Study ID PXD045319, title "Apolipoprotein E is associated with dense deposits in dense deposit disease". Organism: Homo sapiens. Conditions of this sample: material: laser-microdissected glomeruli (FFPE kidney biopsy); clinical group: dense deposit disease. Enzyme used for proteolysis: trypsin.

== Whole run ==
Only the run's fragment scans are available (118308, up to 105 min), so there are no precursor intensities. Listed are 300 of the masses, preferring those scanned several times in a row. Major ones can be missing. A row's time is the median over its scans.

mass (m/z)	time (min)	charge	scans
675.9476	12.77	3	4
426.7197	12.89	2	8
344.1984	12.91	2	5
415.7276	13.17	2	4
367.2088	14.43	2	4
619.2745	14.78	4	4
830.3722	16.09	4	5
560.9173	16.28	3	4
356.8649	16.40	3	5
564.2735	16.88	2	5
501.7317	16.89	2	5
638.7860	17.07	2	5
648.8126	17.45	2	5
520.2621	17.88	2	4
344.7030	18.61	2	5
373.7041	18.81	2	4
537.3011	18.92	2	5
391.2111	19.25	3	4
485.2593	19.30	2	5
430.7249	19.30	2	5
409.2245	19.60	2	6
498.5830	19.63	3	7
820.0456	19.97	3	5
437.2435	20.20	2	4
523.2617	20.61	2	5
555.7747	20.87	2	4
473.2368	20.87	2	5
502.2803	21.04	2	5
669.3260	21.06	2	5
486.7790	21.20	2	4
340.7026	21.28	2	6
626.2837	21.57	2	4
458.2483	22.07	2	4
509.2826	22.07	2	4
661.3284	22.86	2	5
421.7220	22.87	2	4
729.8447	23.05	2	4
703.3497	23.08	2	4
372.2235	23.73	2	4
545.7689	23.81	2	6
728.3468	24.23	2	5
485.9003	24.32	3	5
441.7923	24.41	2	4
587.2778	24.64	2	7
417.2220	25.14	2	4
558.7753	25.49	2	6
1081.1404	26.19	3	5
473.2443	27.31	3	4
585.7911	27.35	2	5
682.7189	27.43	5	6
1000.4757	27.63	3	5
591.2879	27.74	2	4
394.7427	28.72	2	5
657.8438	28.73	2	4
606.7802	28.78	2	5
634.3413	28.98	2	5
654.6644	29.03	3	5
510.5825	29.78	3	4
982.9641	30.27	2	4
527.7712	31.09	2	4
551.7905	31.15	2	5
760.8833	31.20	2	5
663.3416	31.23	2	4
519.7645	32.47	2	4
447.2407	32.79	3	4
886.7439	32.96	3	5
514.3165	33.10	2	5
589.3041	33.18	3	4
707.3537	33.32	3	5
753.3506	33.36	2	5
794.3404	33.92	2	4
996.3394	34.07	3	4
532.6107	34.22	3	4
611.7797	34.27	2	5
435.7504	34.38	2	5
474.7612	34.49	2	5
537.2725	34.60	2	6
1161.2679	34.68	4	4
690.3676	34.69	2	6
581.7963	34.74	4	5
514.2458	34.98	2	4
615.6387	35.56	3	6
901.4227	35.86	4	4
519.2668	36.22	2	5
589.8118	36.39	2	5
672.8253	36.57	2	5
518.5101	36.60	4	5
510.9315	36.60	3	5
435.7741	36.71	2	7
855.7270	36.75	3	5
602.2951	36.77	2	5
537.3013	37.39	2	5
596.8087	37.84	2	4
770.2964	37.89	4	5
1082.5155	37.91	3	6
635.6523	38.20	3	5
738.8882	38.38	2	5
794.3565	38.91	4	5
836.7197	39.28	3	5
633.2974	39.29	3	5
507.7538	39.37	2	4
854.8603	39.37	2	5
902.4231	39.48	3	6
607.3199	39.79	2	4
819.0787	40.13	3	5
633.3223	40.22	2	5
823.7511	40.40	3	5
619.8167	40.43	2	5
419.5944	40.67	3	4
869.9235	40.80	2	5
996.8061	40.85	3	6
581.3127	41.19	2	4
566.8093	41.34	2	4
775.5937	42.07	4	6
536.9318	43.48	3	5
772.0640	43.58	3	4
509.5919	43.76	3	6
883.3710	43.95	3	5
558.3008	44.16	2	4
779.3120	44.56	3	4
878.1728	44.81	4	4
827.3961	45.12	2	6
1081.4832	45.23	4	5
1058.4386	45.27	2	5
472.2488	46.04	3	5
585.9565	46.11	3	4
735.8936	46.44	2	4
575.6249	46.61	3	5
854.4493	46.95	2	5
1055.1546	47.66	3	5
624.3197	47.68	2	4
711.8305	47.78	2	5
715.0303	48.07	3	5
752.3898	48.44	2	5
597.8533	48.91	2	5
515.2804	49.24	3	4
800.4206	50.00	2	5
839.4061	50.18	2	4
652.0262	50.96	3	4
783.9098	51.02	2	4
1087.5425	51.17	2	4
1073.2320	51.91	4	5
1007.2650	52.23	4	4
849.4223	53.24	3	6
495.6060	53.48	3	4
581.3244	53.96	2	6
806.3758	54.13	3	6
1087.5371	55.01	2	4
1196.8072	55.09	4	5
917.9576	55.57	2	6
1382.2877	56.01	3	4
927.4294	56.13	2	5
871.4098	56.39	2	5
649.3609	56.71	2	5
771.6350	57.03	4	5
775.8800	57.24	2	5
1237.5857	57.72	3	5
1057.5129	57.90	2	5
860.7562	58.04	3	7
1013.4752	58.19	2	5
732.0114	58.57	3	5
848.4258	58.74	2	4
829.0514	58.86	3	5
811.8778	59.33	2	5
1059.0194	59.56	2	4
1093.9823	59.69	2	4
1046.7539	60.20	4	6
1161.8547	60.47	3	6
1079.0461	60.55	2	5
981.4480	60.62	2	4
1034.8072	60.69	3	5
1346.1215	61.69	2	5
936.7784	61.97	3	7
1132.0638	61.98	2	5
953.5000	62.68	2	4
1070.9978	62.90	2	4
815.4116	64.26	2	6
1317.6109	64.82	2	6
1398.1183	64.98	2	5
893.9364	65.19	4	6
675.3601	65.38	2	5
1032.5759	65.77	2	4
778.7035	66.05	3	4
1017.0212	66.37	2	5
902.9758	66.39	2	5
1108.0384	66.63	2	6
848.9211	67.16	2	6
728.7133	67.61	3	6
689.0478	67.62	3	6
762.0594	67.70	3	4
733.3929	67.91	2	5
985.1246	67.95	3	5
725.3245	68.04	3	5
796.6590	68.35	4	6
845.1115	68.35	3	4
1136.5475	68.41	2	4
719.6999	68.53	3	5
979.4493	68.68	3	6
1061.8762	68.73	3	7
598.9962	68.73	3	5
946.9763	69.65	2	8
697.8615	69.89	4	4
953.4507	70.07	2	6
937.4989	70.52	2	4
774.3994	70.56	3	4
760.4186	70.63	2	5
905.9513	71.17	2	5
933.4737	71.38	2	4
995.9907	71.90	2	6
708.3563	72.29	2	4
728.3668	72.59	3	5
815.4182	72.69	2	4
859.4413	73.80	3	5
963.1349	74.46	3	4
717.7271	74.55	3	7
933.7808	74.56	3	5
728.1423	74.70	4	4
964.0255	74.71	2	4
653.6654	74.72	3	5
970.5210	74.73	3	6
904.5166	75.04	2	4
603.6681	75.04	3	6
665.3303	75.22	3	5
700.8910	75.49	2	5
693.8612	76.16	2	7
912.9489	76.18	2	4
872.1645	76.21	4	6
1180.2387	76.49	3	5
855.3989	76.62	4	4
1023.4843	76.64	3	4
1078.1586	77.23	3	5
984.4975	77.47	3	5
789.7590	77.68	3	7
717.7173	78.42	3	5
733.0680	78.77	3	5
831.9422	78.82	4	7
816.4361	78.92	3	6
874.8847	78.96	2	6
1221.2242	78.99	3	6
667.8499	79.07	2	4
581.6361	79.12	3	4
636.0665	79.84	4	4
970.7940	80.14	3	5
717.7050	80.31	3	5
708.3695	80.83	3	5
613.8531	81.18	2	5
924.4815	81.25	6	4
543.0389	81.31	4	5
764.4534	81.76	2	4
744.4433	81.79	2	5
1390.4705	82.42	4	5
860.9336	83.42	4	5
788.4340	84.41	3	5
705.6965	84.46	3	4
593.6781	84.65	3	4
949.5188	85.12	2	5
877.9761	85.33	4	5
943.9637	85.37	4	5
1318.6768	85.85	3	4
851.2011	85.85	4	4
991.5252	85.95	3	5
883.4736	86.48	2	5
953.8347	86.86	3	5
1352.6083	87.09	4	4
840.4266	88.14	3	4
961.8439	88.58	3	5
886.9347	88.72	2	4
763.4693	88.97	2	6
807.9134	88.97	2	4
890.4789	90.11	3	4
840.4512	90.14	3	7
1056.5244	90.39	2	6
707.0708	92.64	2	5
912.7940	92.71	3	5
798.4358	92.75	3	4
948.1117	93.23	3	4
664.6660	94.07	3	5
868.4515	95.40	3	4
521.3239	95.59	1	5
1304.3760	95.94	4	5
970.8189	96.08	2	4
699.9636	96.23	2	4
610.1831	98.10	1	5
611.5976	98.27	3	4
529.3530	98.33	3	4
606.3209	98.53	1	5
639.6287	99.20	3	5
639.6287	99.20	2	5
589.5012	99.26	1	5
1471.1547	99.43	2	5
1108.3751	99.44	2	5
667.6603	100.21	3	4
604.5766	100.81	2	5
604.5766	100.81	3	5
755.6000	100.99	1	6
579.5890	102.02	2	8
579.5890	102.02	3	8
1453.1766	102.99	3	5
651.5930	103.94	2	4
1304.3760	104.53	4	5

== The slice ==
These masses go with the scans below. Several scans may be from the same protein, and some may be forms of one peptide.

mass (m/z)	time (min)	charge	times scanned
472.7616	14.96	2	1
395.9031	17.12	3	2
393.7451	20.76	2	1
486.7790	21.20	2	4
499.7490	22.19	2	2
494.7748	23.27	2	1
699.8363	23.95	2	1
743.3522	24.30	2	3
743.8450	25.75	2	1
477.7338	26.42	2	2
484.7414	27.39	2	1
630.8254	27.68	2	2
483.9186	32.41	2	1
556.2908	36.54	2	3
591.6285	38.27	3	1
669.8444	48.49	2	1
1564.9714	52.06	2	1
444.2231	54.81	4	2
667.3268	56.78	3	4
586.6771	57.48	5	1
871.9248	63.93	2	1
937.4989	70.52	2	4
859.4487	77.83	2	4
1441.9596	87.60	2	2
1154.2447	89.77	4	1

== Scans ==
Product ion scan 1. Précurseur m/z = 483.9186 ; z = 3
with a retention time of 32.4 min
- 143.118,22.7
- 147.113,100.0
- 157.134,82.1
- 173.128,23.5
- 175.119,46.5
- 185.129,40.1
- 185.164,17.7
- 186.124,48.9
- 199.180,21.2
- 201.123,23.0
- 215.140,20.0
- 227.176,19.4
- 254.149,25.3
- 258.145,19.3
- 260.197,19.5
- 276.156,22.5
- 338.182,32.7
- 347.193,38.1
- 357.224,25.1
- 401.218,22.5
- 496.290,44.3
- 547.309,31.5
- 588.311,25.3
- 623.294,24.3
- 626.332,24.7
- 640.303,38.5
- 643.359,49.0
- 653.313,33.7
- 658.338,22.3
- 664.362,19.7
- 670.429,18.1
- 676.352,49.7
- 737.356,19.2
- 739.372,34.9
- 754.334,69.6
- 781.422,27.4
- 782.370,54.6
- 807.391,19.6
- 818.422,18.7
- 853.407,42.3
Annotated peaks: y1 = 147.113 | y2 = 276.156 | y3 = 347.193 | y5 = 547.309 | y6 = 676.352 | y7 = 807.391 | b4 = 496.290 | b5 = 643.359 | y2-H2O = 258.145 | y6-H2O = 658.338 | b5-NH3 = 626.332 | PK(+27.99)F internal = 401.218
Sequence: KNPK(+27.99)FMETVAEK [possible]; K(+27.99)NPKFMETVAEK [unlikely]
Same sequence; the site is what is uncertain.

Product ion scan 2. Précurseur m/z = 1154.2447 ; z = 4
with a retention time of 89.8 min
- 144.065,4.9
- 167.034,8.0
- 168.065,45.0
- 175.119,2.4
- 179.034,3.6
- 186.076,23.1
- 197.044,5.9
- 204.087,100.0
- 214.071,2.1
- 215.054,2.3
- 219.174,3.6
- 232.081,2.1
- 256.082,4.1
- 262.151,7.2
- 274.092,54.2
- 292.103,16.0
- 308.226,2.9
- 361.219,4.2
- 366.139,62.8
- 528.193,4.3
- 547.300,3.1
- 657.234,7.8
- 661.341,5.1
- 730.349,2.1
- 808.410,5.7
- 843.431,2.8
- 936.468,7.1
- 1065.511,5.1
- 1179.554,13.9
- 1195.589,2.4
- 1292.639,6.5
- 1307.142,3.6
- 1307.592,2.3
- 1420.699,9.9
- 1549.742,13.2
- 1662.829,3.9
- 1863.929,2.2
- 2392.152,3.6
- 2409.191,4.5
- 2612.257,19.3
Annotated peaks: y1 = 175.119 | y2 = 262.151 | y3 = 361.219 | y4 = 547.300 | y5 = 661.341 | y6 = 808.410 | y7 = 936.468 | y8 = 1065.511 | y9 = 1179.554 | y10 = 1292.639 | y11 = 1420.699 | y12 = 1549.742 | y13 = 1662.829 | b7-NH3 = 730.349 | b8-NH3 = 843.431 | oxonium HexNAc fragment = 144.065 | oxonium HexNAc-2H2O = 168.065 | oxonium HexNAc-H2O = 186.076 | oxonium HexNAc = 204.087 | oxonium NeuAc-H2O = 274.092 | oxonium NeuAc = 292.103 | oxonium HexHexNAc = 366.139 | oxonium Hex2HexNAc = 528.193 | oxonium HexHexNAcNeuAc = 657.234 | Y0 = 2409.191 | Y1 = 2612.257
Sequence: MLN(+2204.77)TSSLLEQLNEQFNWVSR [probable]

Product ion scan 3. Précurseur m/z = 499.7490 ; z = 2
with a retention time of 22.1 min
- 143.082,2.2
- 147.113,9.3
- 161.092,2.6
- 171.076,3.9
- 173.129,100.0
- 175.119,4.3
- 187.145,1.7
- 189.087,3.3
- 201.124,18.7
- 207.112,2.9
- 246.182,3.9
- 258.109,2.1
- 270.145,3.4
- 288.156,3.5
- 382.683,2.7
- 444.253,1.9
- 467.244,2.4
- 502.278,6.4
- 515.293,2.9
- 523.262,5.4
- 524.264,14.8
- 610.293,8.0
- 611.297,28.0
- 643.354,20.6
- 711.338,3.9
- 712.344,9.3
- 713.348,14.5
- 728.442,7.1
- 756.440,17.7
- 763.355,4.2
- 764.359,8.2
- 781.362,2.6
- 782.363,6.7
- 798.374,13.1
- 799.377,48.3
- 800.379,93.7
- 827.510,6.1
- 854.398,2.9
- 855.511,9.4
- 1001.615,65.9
Annotated peaks: y1 = 175.119 | y5 = 523.262 | y6 = 610.293 | y7 = 711.338 | y8 = 798.374 | b2 = 201.124 | b3 = 288.156 | b3-H2O = 270.145 | a2 = 173.129
Sequence: SISTSGGSFR [probable]

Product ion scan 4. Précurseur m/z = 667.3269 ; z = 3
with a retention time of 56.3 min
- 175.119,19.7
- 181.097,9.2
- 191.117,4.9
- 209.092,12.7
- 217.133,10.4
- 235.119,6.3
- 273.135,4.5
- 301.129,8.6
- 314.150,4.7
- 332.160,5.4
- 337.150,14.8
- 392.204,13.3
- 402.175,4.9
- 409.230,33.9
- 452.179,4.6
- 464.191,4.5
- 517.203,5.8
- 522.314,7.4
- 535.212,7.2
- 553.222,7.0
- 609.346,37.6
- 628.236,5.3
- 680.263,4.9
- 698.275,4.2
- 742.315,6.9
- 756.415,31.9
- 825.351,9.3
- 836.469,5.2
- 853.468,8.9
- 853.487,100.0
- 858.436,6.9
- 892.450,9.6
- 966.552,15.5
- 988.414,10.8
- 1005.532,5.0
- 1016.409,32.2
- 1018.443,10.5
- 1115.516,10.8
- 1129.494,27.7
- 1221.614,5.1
Annotated peaks: y1 = 175.119 | y3 = 409.230 | y4 = 522.314 | y5 = 609.346 | y6 = 756.415 | y7 = 853.468 | y8 = 966.552 | y3-NH3 = 392.204 | b2-H2O = 209.092 | b3-H2O = 337.150 | b4-H2O = 452.179 | b5-H2O = 553.222 | b8-H2O = 1016.409 | b9-H2O = 1129.494 | PH internal = 235.119 | YH-CO internal = 273.135 | YH internal = 301.129 | PFS-H2O internal = 314.150 | PFS internal = 332.160 | TYH internal = 402.175 | YHY internal = 464.191 | DTYH internal = 517.203 | PQDTYH internal = 742.315
Sequence: EPQDTYHYLPFSLPHR [probable]

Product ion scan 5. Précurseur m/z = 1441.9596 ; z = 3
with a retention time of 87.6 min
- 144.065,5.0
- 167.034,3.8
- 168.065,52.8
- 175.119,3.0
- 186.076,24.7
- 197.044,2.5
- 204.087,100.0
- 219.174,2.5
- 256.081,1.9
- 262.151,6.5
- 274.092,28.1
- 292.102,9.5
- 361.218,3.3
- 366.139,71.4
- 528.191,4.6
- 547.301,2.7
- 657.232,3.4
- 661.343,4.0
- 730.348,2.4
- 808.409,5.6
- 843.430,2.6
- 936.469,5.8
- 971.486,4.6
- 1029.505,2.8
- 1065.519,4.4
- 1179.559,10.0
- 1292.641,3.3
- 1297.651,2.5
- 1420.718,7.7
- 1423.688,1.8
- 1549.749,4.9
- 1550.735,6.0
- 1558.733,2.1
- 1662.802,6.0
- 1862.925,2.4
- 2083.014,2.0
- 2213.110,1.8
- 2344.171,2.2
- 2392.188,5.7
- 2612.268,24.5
Annotated peaks: nothing assigned
Sequence: no reliable match

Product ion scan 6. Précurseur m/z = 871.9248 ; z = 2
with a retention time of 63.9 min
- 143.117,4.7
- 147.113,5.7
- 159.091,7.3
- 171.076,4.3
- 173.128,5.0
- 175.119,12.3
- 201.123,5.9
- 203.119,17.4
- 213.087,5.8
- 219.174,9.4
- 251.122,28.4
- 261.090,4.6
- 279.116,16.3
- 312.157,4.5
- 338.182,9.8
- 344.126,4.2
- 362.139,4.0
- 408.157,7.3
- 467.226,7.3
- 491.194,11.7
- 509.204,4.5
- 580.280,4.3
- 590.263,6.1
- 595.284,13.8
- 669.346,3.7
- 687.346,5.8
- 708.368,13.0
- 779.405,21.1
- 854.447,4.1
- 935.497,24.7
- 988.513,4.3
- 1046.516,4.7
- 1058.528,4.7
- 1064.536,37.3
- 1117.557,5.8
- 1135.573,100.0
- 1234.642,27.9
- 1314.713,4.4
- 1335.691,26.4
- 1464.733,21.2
Annotated peaks: y1 = 175.119 | y2 = 338.182 | y3 = 467.226 | y4 = 595.284 | y5 = 708.368 | y6 = 779.405 | y7 = 935.497 | y8 = 1064.536 | y9 = 1135.573 | y10 = 1234.642 | y11 = 1335.691 | y12 = 1464.733 | b2 = 279.116 | b3 = 408.157 | b4 = 509.204 | y9-H2O = 1117.557 | b4-H2O = 491.194 | b5-H2O = 590.263 | a2 = 251.122 | TV-CO internal = 173.128 | TV internal = 201.123 | ME internal = 261.090 | MET-H2O internal = 344.126 | MET internal = 362.139
Sequence: FMETVAEK(+27.99)ALQEYR [probable]

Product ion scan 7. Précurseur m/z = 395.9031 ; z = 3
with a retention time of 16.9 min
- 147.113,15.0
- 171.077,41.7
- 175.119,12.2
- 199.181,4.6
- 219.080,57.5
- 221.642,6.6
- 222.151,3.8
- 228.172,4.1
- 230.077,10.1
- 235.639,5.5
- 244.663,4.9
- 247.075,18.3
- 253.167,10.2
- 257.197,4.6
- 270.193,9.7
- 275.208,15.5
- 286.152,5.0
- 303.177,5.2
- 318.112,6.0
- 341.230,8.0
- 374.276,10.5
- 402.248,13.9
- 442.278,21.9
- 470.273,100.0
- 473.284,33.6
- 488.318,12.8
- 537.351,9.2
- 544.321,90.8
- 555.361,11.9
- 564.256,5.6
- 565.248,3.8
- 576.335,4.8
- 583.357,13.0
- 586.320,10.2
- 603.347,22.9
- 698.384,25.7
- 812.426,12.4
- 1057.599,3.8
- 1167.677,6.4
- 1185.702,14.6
Annotated peaks: y1 = 147.113 | y2 = 275.208 | y3 = 374.276 | y4 = 488.318 | y4++ = 244.663 | y5 = 603.347 | b2 = 270.193 | b3 = 341.230 | b4 = 470.273 | b4++ = 235.639 | b5 = 583.357 | b6 = 698.384 | b7 = 812.426 | y2-H2O = 257.197 | y5-NH3 = 586.320 | b2-NH3 = 253.167 | a4 = 442.278 | a5 = 555.361 | p = 1185.702 | VK internal = 228.172 | DN internal = 230.077
Sequence: LRAEIDNVKK [confident]

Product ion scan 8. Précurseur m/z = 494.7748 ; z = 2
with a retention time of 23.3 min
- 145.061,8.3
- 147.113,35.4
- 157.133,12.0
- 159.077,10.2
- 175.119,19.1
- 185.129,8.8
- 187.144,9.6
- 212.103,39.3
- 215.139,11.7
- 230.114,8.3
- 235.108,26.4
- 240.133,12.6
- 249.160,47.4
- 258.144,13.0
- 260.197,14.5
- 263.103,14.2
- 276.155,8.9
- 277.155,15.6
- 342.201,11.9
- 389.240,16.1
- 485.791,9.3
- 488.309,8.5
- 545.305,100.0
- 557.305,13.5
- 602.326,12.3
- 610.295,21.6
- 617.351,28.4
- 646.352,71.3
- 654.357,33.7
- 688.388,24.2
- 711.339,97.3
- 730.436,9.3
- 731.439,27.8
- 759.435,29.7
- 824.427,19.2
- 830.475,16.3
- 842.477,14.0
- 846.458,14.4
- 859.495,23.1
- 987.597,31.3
Annotated peaks: y1 = 175.119 | y5 = 545.305 | y6 = 646.352 | y7 = 759.435 | y8 = 830.475 | b2 = 159.077 | b3 = 230.114 | b3-H2O = 212.103
Sequence: ASAITPSVSR [confident]

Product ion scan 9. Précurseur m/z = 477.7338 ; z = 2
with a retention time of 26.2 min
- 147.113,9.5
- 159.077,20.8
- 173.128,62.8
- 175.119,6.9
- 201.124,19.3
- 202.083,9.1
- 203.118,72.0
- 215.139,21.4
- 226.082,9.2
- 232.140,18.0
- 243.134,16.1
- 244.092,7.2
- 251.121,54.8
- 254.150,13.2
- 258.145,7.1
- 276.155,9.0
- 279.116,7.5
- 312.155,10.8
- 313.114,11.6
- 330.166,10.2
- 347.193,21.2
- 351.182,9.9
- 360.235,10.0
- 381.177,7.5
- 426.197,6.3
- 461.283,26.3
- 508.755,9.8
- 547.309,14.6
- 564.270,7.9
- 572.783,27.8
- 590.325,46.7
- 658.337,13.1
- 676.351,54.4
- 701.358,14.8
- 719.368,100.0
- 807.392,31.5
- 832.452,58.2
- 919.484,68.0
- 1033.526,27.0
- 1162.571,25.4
Against scan 6, this peptide measures about 788.38 Da lighter. Recurring here: that scan's b2. Shifted by that mass: scan 6's y7 to 147.113 (y1 here), y8 to 276.155 (y2 here), y9 to 347.193 (y3 here), y11 to 547.309 (y5 here), y12 to 676.351 (y6 here).
Annotated peaks: y1 = 147.113 | y2 = 276.155 | y3 = 347.193 | y5 = 547.309 | y6 = 676.351 | y7 = 807.392 | b2 = 279.116 | y2-H2O = 258.145 | y3-NH3 = 330.166 | y6-H2O = 658.337 | a2 = 251.121
Sequence: FMETVAEK [confident]
Further peaks fit a co-eluting peptide: ASLENSLEETKGR/3 at m/z 478.58, with b2 = 159.077 | y1 = 175.119 | y2 = 232.140 | y3 = 360.235 | y4 = 461.283 | y5 = 590.325 | y6 = 719.368 | y7 = 832.452 | y8 = 919.484 | y9 = 1033.526 | y10 = 1162.571

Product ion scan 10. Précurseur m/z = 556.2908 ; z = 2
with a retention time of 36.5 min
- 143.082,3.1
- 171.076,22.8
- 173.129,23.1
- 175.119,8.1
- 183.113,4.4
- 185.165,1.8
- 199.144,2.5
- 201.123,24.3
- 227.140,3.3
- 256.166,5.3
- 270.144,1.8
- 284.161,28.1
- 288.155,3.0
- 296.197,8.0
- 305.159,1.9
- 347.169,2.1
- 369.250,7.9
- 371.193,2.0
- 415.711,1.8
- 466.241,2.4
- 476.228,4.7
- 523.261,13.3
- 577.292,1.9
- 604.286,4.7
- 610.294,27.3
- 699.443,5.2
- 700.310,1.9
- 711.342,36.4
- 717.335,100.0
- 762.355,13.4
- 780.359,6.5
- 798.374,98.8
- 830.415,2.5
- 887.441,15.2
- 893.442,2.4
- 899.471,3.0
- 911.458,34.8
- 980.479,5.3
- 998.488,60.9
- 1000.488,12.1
Compared with scan 3, the neutral mass is about 113.08 Da heavier. The peaks in common include that scan's y1, y5, y6, y7 and y8.
Annotated peaks: y1 = 175.119 | y4 = 466.241 | y5 = 523.261 | y6 = 610.294 | y7 = 711.342 | y8 = 798.374 | y9 = 911.458 | y10 = 998.488 | b2 = 201.123 | y2-NH3 = 305.159 | y7-H2O++ = 347.169 | y8-H2O = 780.359 | y9-H2O = 893.442 | y10-H2O = 980.479 | b2-H2O = 183.113 | b3-H2O = 296.197 | a2 = 173.129 | SIS-H2O internal = 270.144 | SIS internal = 288.155
Sequence: ISISTSGGSFR [confident]

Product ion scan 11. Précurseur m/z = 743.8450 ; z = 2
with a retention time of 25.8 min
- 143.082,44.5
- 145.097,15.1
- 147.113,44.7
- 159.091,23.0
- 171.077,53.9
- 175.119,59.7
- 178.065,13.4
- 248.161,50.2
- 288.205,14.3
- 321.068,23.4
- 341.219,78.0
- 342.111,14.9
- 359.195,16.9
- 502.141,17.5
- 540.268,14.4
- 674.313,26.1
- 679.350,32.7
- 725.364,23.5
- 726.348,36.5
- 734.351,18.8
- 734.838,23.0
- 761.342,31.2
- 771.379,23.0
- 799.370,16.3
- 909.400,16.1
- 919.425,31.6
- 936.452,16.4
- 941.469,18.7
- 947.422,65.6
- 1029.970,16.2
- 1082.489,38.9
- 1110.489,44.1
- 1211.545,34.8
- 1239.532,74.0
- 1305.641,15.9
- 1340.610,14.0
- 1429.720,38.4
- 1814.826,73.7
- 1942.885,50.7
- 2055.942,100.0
Annotated peaks: y1 = 147.113 | y2 = 248.161 | y4 = 540.268 | y5 = 726.348 | b6 = 674.313 | b7 = 761.342 | b8 = 947.422 | b9 = 1110.489 | b10 = 1239.532 | y3-H2O = 359.195 | a8 = 919.425 | a9 = 1082.489 | p-H2O++ = 734.838 | W immonium = 159.091
Sequence: SRTEAESWYQ(+0.98)TK [confident]

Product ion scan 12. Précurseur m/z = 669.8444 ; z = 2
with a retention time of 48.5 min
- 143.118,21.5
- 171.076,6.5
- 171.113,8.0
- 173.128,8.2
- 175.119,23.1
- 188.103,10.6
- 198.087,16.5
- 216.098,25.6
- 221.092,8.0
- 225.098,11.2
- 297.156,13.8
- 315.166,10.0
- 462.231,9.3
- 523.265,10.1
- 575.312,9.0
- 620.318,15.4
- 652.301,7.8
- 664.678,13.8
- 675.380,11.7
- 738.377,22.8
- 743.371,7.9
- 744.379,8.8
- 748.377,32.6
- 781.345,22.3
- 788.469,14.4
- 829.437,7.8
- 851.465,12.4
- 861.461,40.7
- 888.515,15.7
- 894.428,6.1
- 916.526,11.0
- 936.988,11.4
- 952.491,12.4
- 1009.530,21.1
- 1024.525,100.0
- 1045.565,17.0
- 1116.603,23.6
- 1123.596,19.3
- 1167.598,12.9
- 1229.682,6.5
Annotated peaks: y1 = 175.119 | y5 = 620.318 | y6 = 748.377 | y7 = 861.461 | y8 = 1024.525 | y9 = 1123.596 | b2 = 216.098 | b3 = 315.166 | b2-H2O = 198.087 | b3-H2O = 297.156 | a2 = 188.103
Sequence: NTVYLQMNSLR [probable]

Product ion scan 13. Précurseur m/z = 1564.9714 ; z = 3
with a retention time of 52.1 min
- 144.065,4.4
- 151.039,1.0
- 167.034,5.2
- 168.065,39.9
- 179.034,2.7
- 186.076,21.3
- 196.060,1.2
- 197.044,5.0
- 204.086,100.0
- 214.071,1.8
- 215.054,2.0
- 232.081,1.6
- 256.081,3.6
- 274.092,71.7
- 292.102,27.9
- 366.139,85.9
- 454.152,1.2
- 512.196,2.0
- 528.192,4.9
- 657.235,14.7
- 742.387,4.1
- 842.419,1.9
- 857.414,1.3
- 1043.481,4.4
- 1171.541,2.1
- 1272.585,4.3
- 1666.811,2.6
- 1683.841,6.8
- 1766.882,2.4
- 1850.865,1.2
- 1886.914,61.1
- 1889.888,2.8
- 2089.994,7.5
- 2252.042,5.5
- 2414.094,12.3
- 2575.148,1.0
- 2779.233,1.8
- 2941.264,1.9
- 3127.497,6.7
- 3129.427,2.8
Annotated peaks: y5 = 742.387 | y6 = 857.414 | y8 = 1043.481 | y9 = 1171.541 | y10 = 1272.585 | oxonium HexNAc fragment = 144.065 | oxonium HexNAc-2H2O = 168.065 | oxonium HexNAc-H2O = 186.076 | oxonium HexNAc = 204.086 | oxonium NeuAc-H2O = 274.092 | oxonium NeuAc = 292.102 | oxonium HexHexNAc = 366.139 | oxonium HexHexNAcFuc = 512.196 | oxonium Hex2HexNAc = 528.192 | oxonium HexHexNAcNeuAc = 657.235 | Y0++ = 842.419 | Y0 = 1683.841 | Y1 = 1886.914 | Y2 = 2089.994 | Y3 = 2252.042 | Y4 = 2414.094
Sequence: LAN(+3007.06)LTQGEDQYYLR selected as M+2 [probable]

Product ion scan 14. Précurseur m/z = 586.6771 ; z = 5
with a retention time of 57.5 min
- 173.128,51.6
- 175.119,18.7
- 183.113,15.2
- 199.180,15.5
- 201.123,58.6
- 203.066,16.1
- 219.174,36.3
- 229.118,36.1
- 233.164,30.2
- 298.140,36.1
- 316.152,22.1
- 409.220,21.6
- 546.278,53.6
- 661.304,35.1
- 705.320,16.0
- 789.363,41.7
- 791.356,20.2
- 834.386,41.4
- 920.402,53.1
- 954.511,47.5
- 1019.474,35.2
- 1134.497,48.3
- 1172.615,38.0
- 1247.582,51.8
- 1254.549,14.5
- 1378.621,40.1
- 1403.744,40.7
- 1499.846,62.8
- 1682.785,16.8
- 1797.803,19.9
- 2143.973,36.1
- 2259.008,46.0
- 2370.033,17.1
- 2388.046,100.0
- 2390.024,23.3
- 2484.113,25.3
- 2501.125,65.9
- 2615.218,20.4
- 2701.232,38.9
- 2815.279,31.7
Annotated peaks: y1 = 175.119 | y3 = 409.220 | y4 = 546.278 | y5 = 661.304 | y6 = 789.363 | y7 = 920.402 | y8 = 1019.474 | y9 = 1134.497 | y10 = 1247.582 | y11 = 1378.621 | y17 = 2143.973 | y18 = 2259.008 | y19 = 2388.046 | y20 = 2501.125 | y20+++ = 834.386 | y22 = 2701.232 | b2 = 229.118 | b3 = 316.152 | b14 = 1682.785 | y19-H2O = 2370.033 | y20-NH3 = 2484.113 | b3-H2O = 298.140 | a2 = 201.123 | DS internal = 203.066
Sequence: IDSLLEN(+0.98)DRQQTHMLDVMQDHFSR [likely]; IDSLLENDRQQ(+0.98)THMLDVMQDHFSR [unlikely]; IDSLLENDRQ(+0.98)QTHMLDVMQDHFSR [unlikely]
Same sequence; the site is what is uncertain.

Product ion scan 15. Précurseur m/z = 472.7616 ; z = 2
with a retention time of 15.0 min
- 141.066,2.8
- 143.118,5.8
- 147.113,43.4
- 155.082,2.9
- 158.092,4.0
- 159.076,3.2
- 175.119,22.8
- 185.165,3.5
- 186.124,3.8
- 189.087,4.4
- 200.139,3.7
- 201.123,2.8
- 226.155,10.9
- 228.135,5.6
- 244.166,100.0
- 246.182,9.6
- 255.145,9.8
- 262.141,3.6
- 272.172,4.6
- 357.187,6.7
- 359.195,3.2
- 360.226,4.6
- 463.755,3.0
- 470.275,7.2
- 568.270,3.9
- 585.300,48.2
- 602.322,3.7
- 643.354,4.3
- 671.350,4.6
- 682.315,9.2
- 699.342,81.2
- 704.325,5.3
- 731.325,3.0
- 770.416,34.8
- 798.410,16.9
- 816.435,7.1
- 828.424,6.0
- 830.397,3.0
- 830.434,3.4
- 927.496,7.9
Annotated peaks: y1 = 147.113 | y2 = 246.182 | y3 = 360.226 | y6++ = 359.195 | b3 = 357.187 | b4 = 470.275 | b5 = 585.300 | b6 = 699.342 | b7 = 798.410 | b5-NH3 = 568.270 | b6-NH3 = 682.315 | a6 = 671.350 | a7 = 770.416 | p-H2O++ = 463.755
Sequence: RAEIDNVK [confident]

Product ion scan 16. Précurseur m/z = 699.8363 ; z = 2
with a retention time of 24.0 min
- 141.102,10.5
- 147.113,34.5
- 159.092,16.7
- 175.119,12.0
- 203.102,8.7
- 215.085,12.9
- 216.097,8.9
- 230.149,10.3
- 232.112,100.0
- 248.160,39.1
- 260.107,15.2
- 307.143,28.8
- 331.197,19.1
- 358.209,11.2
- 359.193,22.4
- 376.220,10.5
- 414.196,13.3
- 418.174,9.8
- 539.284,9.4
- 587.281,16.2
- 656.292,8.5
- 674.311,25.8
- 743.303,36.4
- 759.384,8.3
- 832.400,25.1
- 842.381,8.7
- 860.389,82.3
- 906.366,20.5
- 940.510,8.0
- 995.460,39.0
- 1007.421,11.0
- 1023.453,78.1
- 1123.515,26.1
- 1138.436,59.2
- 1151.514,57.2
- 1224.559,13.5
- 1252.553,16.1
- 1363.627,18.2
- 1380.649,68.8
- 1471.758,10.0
Relative to scan 11, this peptide measures about 88.02 Da lighter. Shared peaks include scan 11's y1 and y2. Moved by the same mass: scan 11's b10 to 1151.514 (b9 here).
Annotated peaks: y1 = 147.113 | y2 = 248.160 | y3 = 376.220 | y4 = 539.284 | b5 = 587.281 | b6 = 674.311 | b7 = 860.389 | b8 = 1023.453 | b9 = 1151.514 | b10 = 1252.553 | y2-H2O = 230.149 | y3-H2O = 358.209 | y3-NH3 = 359.193 | y9-H2O = 1123.515 | y10-H2O = 1224.559 | b7-H2O = 842.381 | a7 = 832.400 | a8 = 995.460 | W immonium = 159.092
Sequence: RTEAESWYQTK [confident]

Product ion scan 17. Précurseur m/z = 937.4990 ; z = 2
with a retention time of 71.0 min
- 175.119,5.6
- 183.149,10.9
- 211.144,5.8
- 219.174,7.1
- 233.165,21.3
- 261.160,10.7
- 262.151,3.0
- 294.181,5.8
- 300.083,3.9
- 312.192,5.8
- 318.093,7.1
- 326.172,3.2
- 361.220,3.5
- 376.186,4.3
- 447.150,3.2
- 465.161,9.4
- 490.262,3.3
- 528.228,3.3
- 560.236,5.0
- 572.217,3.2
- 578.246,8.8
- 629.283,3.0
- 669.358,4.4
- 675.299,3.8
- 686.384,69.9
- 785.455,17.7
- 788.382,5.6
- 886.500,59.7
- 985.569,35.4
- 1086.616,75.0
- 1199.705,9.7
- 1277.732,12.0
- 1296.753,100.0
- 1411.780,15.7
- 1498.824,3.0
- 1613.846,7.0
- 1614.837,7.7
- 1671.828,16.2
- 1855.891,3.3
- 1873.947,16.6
Annotated peaks: y1 = 175.119 | y2 = 262.151 | y3 = 361.220 | y4 = 490.262 | y6 = 686.384 | y7 = 785.455 | y8 = 886.500 | y9 = 985.569 | y10 = 1086.616 | y11 = 1199.705 | y12 = 1296.753 | y13 = 1411.780 | y14 = 1498.824 | y15 = 1613.846 | b2 = 261.160 | b3 = 376.186 | b5 = 578.246 | b6 = 675.299 | b7 = 788.382 | y6-NH3 = 669.358 | b5-H2O = 560.236 | a2 = 233.165 | PI-CO internal = 183.149 | PI internal = 211.144 | PIT-H2O internal = 294.181 | DSD-H2O internal = 300.083 | PIT internal = 312.192 | DSD internal = 318.093 | DPI internal = 326.172 | FDSD internal = 465.161 | y15 isotope = 1614.837
Sequence: LFDSDPITVTVPVEVSR [confident]

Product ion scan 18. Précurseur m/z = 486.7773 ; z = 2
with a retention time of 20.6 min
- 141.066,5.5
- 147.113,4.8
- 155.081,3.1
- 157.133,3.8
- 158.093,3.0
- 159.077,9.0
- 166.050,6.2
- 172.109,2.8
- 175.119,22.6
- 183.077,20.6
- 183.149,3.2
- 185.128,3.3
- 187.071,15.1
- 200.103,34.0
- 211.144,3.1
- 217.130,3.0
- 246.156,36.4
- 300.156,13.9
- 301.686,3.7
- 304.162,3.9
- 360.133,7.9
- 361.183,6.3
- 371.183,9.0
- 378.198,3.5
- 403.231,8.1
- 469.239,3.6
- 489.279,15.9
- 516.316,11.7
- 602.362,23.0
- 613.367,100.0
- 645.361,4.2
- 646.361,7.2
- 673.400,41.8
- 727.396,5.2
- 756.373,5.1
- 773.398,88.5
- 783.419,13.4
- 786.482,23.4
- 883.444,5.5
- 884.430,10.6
Annotated peaks: y1 = 175.119 | y2 = 246.156 | y3 = 361.183 | y4 = 489.279 | y5 = 602.362 | y5++ = 301.686 | y6 = 673.400 | y7 = 786.482 | b2 = 187.071 | b3 = 300.156 | b7 = 727.396 | y1-NH3 = 158.093 | a2 = 159.077
Sequence: GELALKDAR [confident]
Further peaks fit a co-eluting peptide: AQC(+57.02)PIVER/2 at m/z 486.75, with b2 = 200.103 | y2 = 304.162 | b3 = 360.133 | y3 = 403.231 | y4 = 516.316 | y5 = 613.367 | y6 = 773.398

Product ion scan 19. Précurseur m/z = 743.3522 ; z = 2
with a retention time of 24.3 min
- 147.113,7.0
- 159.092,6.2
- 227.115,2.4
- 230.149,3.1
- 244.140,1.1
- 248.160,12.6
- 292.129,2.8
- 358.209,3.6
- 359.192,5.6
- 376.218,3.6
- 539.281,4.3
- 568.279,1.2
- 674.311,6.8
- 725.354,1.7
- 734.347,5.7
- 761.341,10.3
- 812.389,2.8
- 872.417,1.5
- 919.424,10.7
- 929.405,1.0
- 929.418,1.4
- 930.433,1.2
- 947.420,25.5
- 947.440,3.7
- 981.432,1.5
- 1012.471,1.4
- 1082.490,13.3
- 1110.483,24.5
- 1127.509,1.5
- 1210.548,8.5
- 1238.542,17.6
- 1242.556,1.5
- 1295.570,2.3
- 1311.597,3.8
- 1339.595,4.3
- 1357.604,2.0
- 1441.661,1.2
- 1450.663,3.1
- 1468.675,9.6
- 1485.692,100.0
Compared with scan 11, the neutral mass is about 0.99 Da lighter. Shared peaks include that scan's b6, b7, b8, b9, y1 and y2. Moved by the same mass: scan 11's b10 to 1238.542, y4 to 539.281, y5 to 725.354.
Annotated peaks: y1 = 147.113 | y2 = 248.160 | y3 = 376.218 | y4 = 539.281 | y5 = 725.354 | y6 = 812.389 | y8 = 1012.471 | y10 = 1242.556 | b2 = 244.140 | b6 = 674.311 | b7 = 761.341 | b8 = 947.420 | b9 = 1110.483 | b10 = 1238.542 | b11 = 1339.595 | y2-H2O = 230.149 | y3-H2O = 358.209 | y3-NH3 = 359.192 | b2-NH3 = 227.115 | b8-H2O = 929.405 | a8 = 919.424 | a9 = 1082.490 | a10 = 1210.548 | a11 = 1311.597 | p-H2O++ = 734.347 | p = 1485.692 | YQ internal = 292.129 | W immonium = 159.092
Sequence: SRTEAESWYQTK [confident]

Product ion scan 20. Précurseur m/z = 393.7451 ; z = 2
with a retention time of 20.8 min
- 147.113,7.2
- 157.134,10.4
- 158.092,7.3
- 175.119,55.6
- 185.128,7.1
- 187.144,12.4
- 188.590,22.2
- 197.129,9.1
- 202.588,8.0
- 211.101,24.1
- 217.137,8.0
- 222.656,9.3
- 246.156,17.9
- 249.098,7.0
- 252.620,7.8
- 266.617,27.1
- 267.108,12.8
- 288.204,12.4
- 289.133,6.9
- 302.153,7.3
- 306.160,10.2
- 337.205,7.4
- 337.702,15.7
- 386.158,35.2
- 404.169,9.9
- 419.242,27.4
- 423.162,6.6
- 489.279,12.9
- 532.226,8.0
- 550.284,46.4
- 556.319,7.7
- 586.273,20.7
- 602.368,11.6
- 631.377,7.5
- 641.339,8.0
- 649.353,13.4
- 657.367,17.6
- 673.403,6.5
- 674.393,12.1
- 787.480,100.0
Against scan 18, this peptide measures about 186.06 Da lighter. Shared peaks include scan 18's y1, y2, y4, y5 and y6.
Annotated peaks: y1 = 175.119 | y2 = 246.156 | y4 = 489.279 | y5 = 602.368 | y6 = 673.403 | y6++ = 337.205 | b2 = 185.128 | y1-NH3 = 158.092 | a2 = 157.134
Sequence: LALKDAR [probable]

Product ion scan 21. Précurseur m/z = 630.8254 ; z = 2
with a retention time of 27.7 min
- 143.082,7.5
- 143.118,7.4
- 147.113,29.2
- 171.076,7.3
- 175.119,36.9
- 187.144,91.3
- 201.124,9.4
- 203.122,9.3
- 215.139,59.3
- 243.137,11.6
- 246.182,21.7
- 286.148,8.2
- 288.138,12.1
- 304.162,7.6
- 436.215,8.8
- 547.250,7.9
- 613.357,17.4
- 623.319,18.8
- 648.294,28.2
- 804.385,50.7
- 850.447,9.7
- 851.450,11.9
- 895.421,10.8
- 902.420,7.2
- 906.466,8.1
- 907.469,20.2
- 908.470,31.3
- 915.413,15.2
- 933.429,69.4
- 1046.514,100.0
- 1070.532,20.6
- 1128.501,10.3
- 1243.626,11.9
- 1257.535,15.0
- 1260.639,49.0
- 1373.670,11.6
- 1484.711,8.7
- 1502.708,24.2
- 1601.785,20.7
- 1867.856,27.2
Annotated peaks: y1 = 175.119 | y2 = 304.162 | y4 = 547.250 | y5 = 648.294 | y6 = 804.385 | y7 = 933.429 | y8 = 1046.514 | b2 = 215.139 | b5 = 613.357 | y2-H2O = 286.148 | y7-H2O = 915.413 | a2 = 187.144 | p = 1260.639
Sequence: TLIEK(+27.99)TNEER [probable]

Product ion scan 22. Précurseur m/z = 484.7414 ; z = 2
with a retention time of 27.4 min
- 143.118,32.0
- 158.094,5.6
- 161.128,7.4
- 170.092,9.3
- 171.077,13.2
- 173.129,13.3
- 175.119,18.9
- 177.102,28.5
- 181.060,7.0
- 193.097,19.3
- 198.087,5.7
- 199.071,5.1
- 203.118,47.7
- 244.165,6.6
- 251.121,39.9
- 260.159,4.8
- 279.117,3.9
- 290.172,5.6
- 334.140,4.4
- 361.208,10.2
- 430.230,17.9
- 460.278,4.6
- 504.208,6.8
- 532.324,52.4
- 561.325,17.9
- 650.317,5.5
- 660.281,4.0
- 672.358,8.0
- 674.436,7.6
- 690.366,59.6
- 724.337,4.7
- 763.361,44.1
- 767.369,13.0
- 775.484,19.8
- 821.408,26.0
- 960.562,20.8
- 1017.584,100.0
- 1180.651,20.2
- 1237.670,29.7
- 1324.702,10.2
Relative to scan 9, the neutral mass is about 14.02 Da heavier. Shared peaks include scan 9's b2. Moved by the same mass: scan 9's y1 to 161.128, y2 to 290.172, y3 to 361.208, y5 to 561.325, y6 to 690.366.
Annotated peaks: y1 = 161.128 | y2 = 290.172 | y3 = 361.208 | y4 = 460.278 | y5 = 561.325 | y6 = 690.366 | y7 = 821.408 | b2 = 279.117 | y1-H2O = 143.118 | y6-H2O = 672.358 | a2 = 251.121
Sequence: FMETVAEK(+14.02) [probable]

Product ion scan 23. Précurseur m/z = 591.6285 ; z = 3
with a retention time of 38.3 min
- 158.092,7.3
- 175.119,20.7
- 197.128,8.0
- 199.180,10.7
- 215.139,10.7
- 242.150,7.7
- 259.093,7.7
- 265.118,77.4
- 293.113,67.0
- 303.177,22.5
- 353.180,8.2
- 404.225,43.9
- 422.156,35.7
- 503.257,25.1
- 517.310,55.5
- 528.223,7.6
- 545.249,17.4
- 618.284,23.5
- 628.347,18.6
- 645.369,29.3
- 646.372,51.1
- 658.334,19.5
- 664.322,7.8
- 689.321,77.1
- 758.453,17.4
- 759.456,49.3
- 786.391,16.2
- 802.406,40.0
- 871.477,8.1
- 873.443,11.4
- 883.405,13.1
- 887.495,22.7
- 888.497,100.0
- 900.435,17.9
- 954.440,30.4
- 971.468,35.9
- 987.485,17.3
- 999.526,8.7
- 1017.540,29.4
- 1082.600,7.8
Annotated peaks: y1 = 175.119 | y2 = 303.177 | y4 = 503.257 | y5 = 618.284 | y6 = 689.321 | y7 = 802.406 | y8 = 873.443 | y9 = 987.485 | b5 = 545.249 | b6 = 658.334 | b7 = 786.391 | b8 = 900.435 | b9 = 971.468 | y1-NH3 = 158.092 | b5-NH3 = 528.223 | b8-NH3 = 883.405 | b9-NH3 = 954.440
Sequence: KQCANLQNAIADAEQR [confident]

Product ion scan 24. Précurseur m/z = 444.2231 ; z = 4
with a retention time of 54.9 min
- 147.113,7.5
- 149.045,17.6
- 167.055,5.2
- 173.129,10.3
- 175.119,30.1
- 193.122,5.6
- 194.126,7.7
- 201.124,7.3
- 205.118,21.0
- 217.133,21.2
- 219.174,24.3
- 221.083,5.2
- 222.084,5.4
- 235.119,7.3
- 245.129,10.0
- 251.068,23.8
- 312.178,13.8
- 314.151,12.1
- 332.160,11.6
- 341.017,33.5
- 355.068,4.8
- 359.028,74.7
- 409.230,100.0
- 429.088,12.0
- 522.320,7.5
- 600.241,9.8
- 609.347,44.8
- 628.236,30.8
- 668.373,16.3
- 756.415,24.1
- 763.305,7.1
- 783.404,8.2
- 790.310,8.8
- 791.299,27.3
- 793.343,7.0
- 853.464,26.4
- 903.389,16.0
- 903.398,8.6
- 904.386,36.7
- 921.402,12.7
Compared with scan 4, this peptide measures about 226.10 Da lighter. The peaks in common include scan 4's y1, y3, y4, y5, y6 and y7.
Annotated peaks: y1 = 175.119 | y2 = 312.178 | y3 = 409.230 | y3++ = 205.118 | y4 = 522.320 | y5 = 609.347 | y6 = 756.415 | y7 = 853.464 | b7 = 921.402 | b5-NH3 = 628.236 | b6-H2O = 790.310 | b6-NH3 = 791.299 | b7-H2O = 903.398 | b7-NH3 = 904.386 | SL-CO internal = 173.129 | SL internal = 201.124 | PF-CO internal = 217.133 | PH internal = 235.119 | PF internal = 245.129 | PFS-H2O internal = 314.151 | PFS internal = 332.160
Sequence: QDTYHYLPFSLPHR [confident]

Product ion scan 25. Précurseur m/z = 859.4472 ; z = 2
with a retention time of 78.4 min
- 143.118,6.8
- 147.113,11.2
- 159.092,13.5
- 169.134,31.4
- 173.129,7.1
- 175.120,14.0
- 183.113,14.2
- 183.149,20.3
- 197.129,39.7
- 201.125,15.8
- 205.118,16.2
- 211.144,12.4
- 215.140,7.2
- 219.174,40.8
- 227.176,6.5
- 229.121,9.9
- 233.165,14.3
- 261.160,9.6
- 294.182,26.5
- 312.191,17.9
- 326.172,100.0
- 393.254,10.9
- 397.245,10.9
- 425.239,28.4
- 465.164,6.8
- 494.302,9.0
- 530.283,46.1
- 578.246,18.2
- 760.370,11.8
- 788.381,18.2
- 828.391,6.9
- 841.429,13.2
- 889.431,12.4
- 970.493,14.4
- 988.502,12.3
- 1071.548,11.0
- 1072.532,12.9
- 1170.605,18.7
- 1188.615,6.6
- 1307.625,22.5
Against scan 17, the neutral mass is about 156.10 Da lighter. Recurring here: scan 17's b2, b5 and b7. Shifted by that mass: that scan's y3 to 205.118 (y2 here), y6 to 530.283 (y5 here).
Annotated peaks: y2 = 205.118 | y5 = 530.283 | b2 = 261.160 | b5 = 578.246 | b7 = 788.381 | b8 = 889.431 | b9 = 988.502 | b11 = 1188.615 | b9-H2O = 970.493 | b11-H2O = 1170.605 | a2 = 233.165 | PIT-H2O internal = 294.182 | PIT internal = 312.191 | DPI internal = 326.172 | VTVP internal = 397.245 | VPVE internal = 425.239 | FDSD internal = 465.164
Sequence: LFDSDPITVTVPVEVS [probable]

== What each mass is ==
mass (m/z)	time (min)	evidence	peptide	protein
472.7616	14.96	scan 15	RAEIDNVK	KRT5 (or a close relative), a contaminant
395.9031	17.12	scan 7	LRAEIDNVKK	KRT5 (or a close relative), a contaminant
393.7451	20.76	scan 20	LALKDAR	KRT5 (or a close relative), a contaminant
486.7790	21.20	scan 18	GELALKDAR	KRT5 (or a close relative), a contaminant
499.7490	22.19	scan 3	SISTSGGSFR	KRT5 (or a close relative), a contaminant
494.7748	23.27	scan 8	ASAITPSVSR	KRT5 (or a close relative), a contaminant
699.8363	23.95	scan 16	RTEAESWYQTK	KRT5 (or a close relative), a contaminant
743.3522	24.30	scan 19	SRTEAESWYQTK	KRT5 (or a close relative), a contaminant
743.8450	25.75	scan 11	SRTEAESWYQ(+0.98)TK	KRT5 (or a close relative), a contaminant
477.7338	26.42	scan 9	FMETVAEK	CLU
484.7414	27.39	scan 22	FMETVAEK(+14.02)	CLU
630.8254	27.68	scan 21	TLIEK(+27.99)TNEER	CLU
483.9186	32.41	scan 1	KNPK(+27.99)FMETVAEK (site uncertain)	CLU
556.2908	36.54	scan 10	ISISTSGGSFR	KRT5 (or a close relative), a contaminant
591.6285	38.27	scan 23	KQCANLQNAIADAEQR	KRT5 (or a close relative), a contaminant
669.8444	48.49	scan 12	NTVYLQMNSLR	Immunoglobulin alpha-2 heavy chain (P0DOX2)
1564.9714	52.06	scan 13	LAN(+3007.06)LTQGEDQYYLR selected as M+2	CLU
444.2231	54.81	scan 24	QDTYHYLPFSLPHR	CLU
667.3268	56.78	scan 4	EPQDTYHYLPFSLPHR	CLU
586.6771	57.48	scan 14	IDSLLEN(+0.98)DRQQTHMLDVMQDHFSR (site uncertain)	CLU
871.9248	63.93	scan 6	FMETVAEK(+27.99)ALQEYR	CLU
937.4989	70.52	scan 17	LFDSDPITVTVPVEVSR	CLU
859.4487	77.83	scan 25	LFDSDPITVTVPVEVS	CLU
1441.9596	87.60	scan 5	unlabelled	-
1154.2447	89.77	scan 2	MLN(+2204.77)TSSLLEQLNEQFNWVSR	CLU

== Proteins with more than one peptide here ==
- Scans 1, 2, 4, 6, 9, 13, 14, 17, 21, 22, 24 and 25: 11 peptides of Clusterin (CLU, P10909). These scans cover residues 58-67, 159-182, 199-214, 352-385 and 409-443 of its 449 residues.
- Scans 3, 7, 8, 10, 11, 15, 16, 18, 19, 20 and 23: 10 peptides of Keratin, type II cytoskeletal 5 (KRT5, P13647), a common contaminant. These scans cover residues 20-29, 74-84, 353-364 and 396-429 of its 590 residues. 2 of the peptides could also come from a close relative.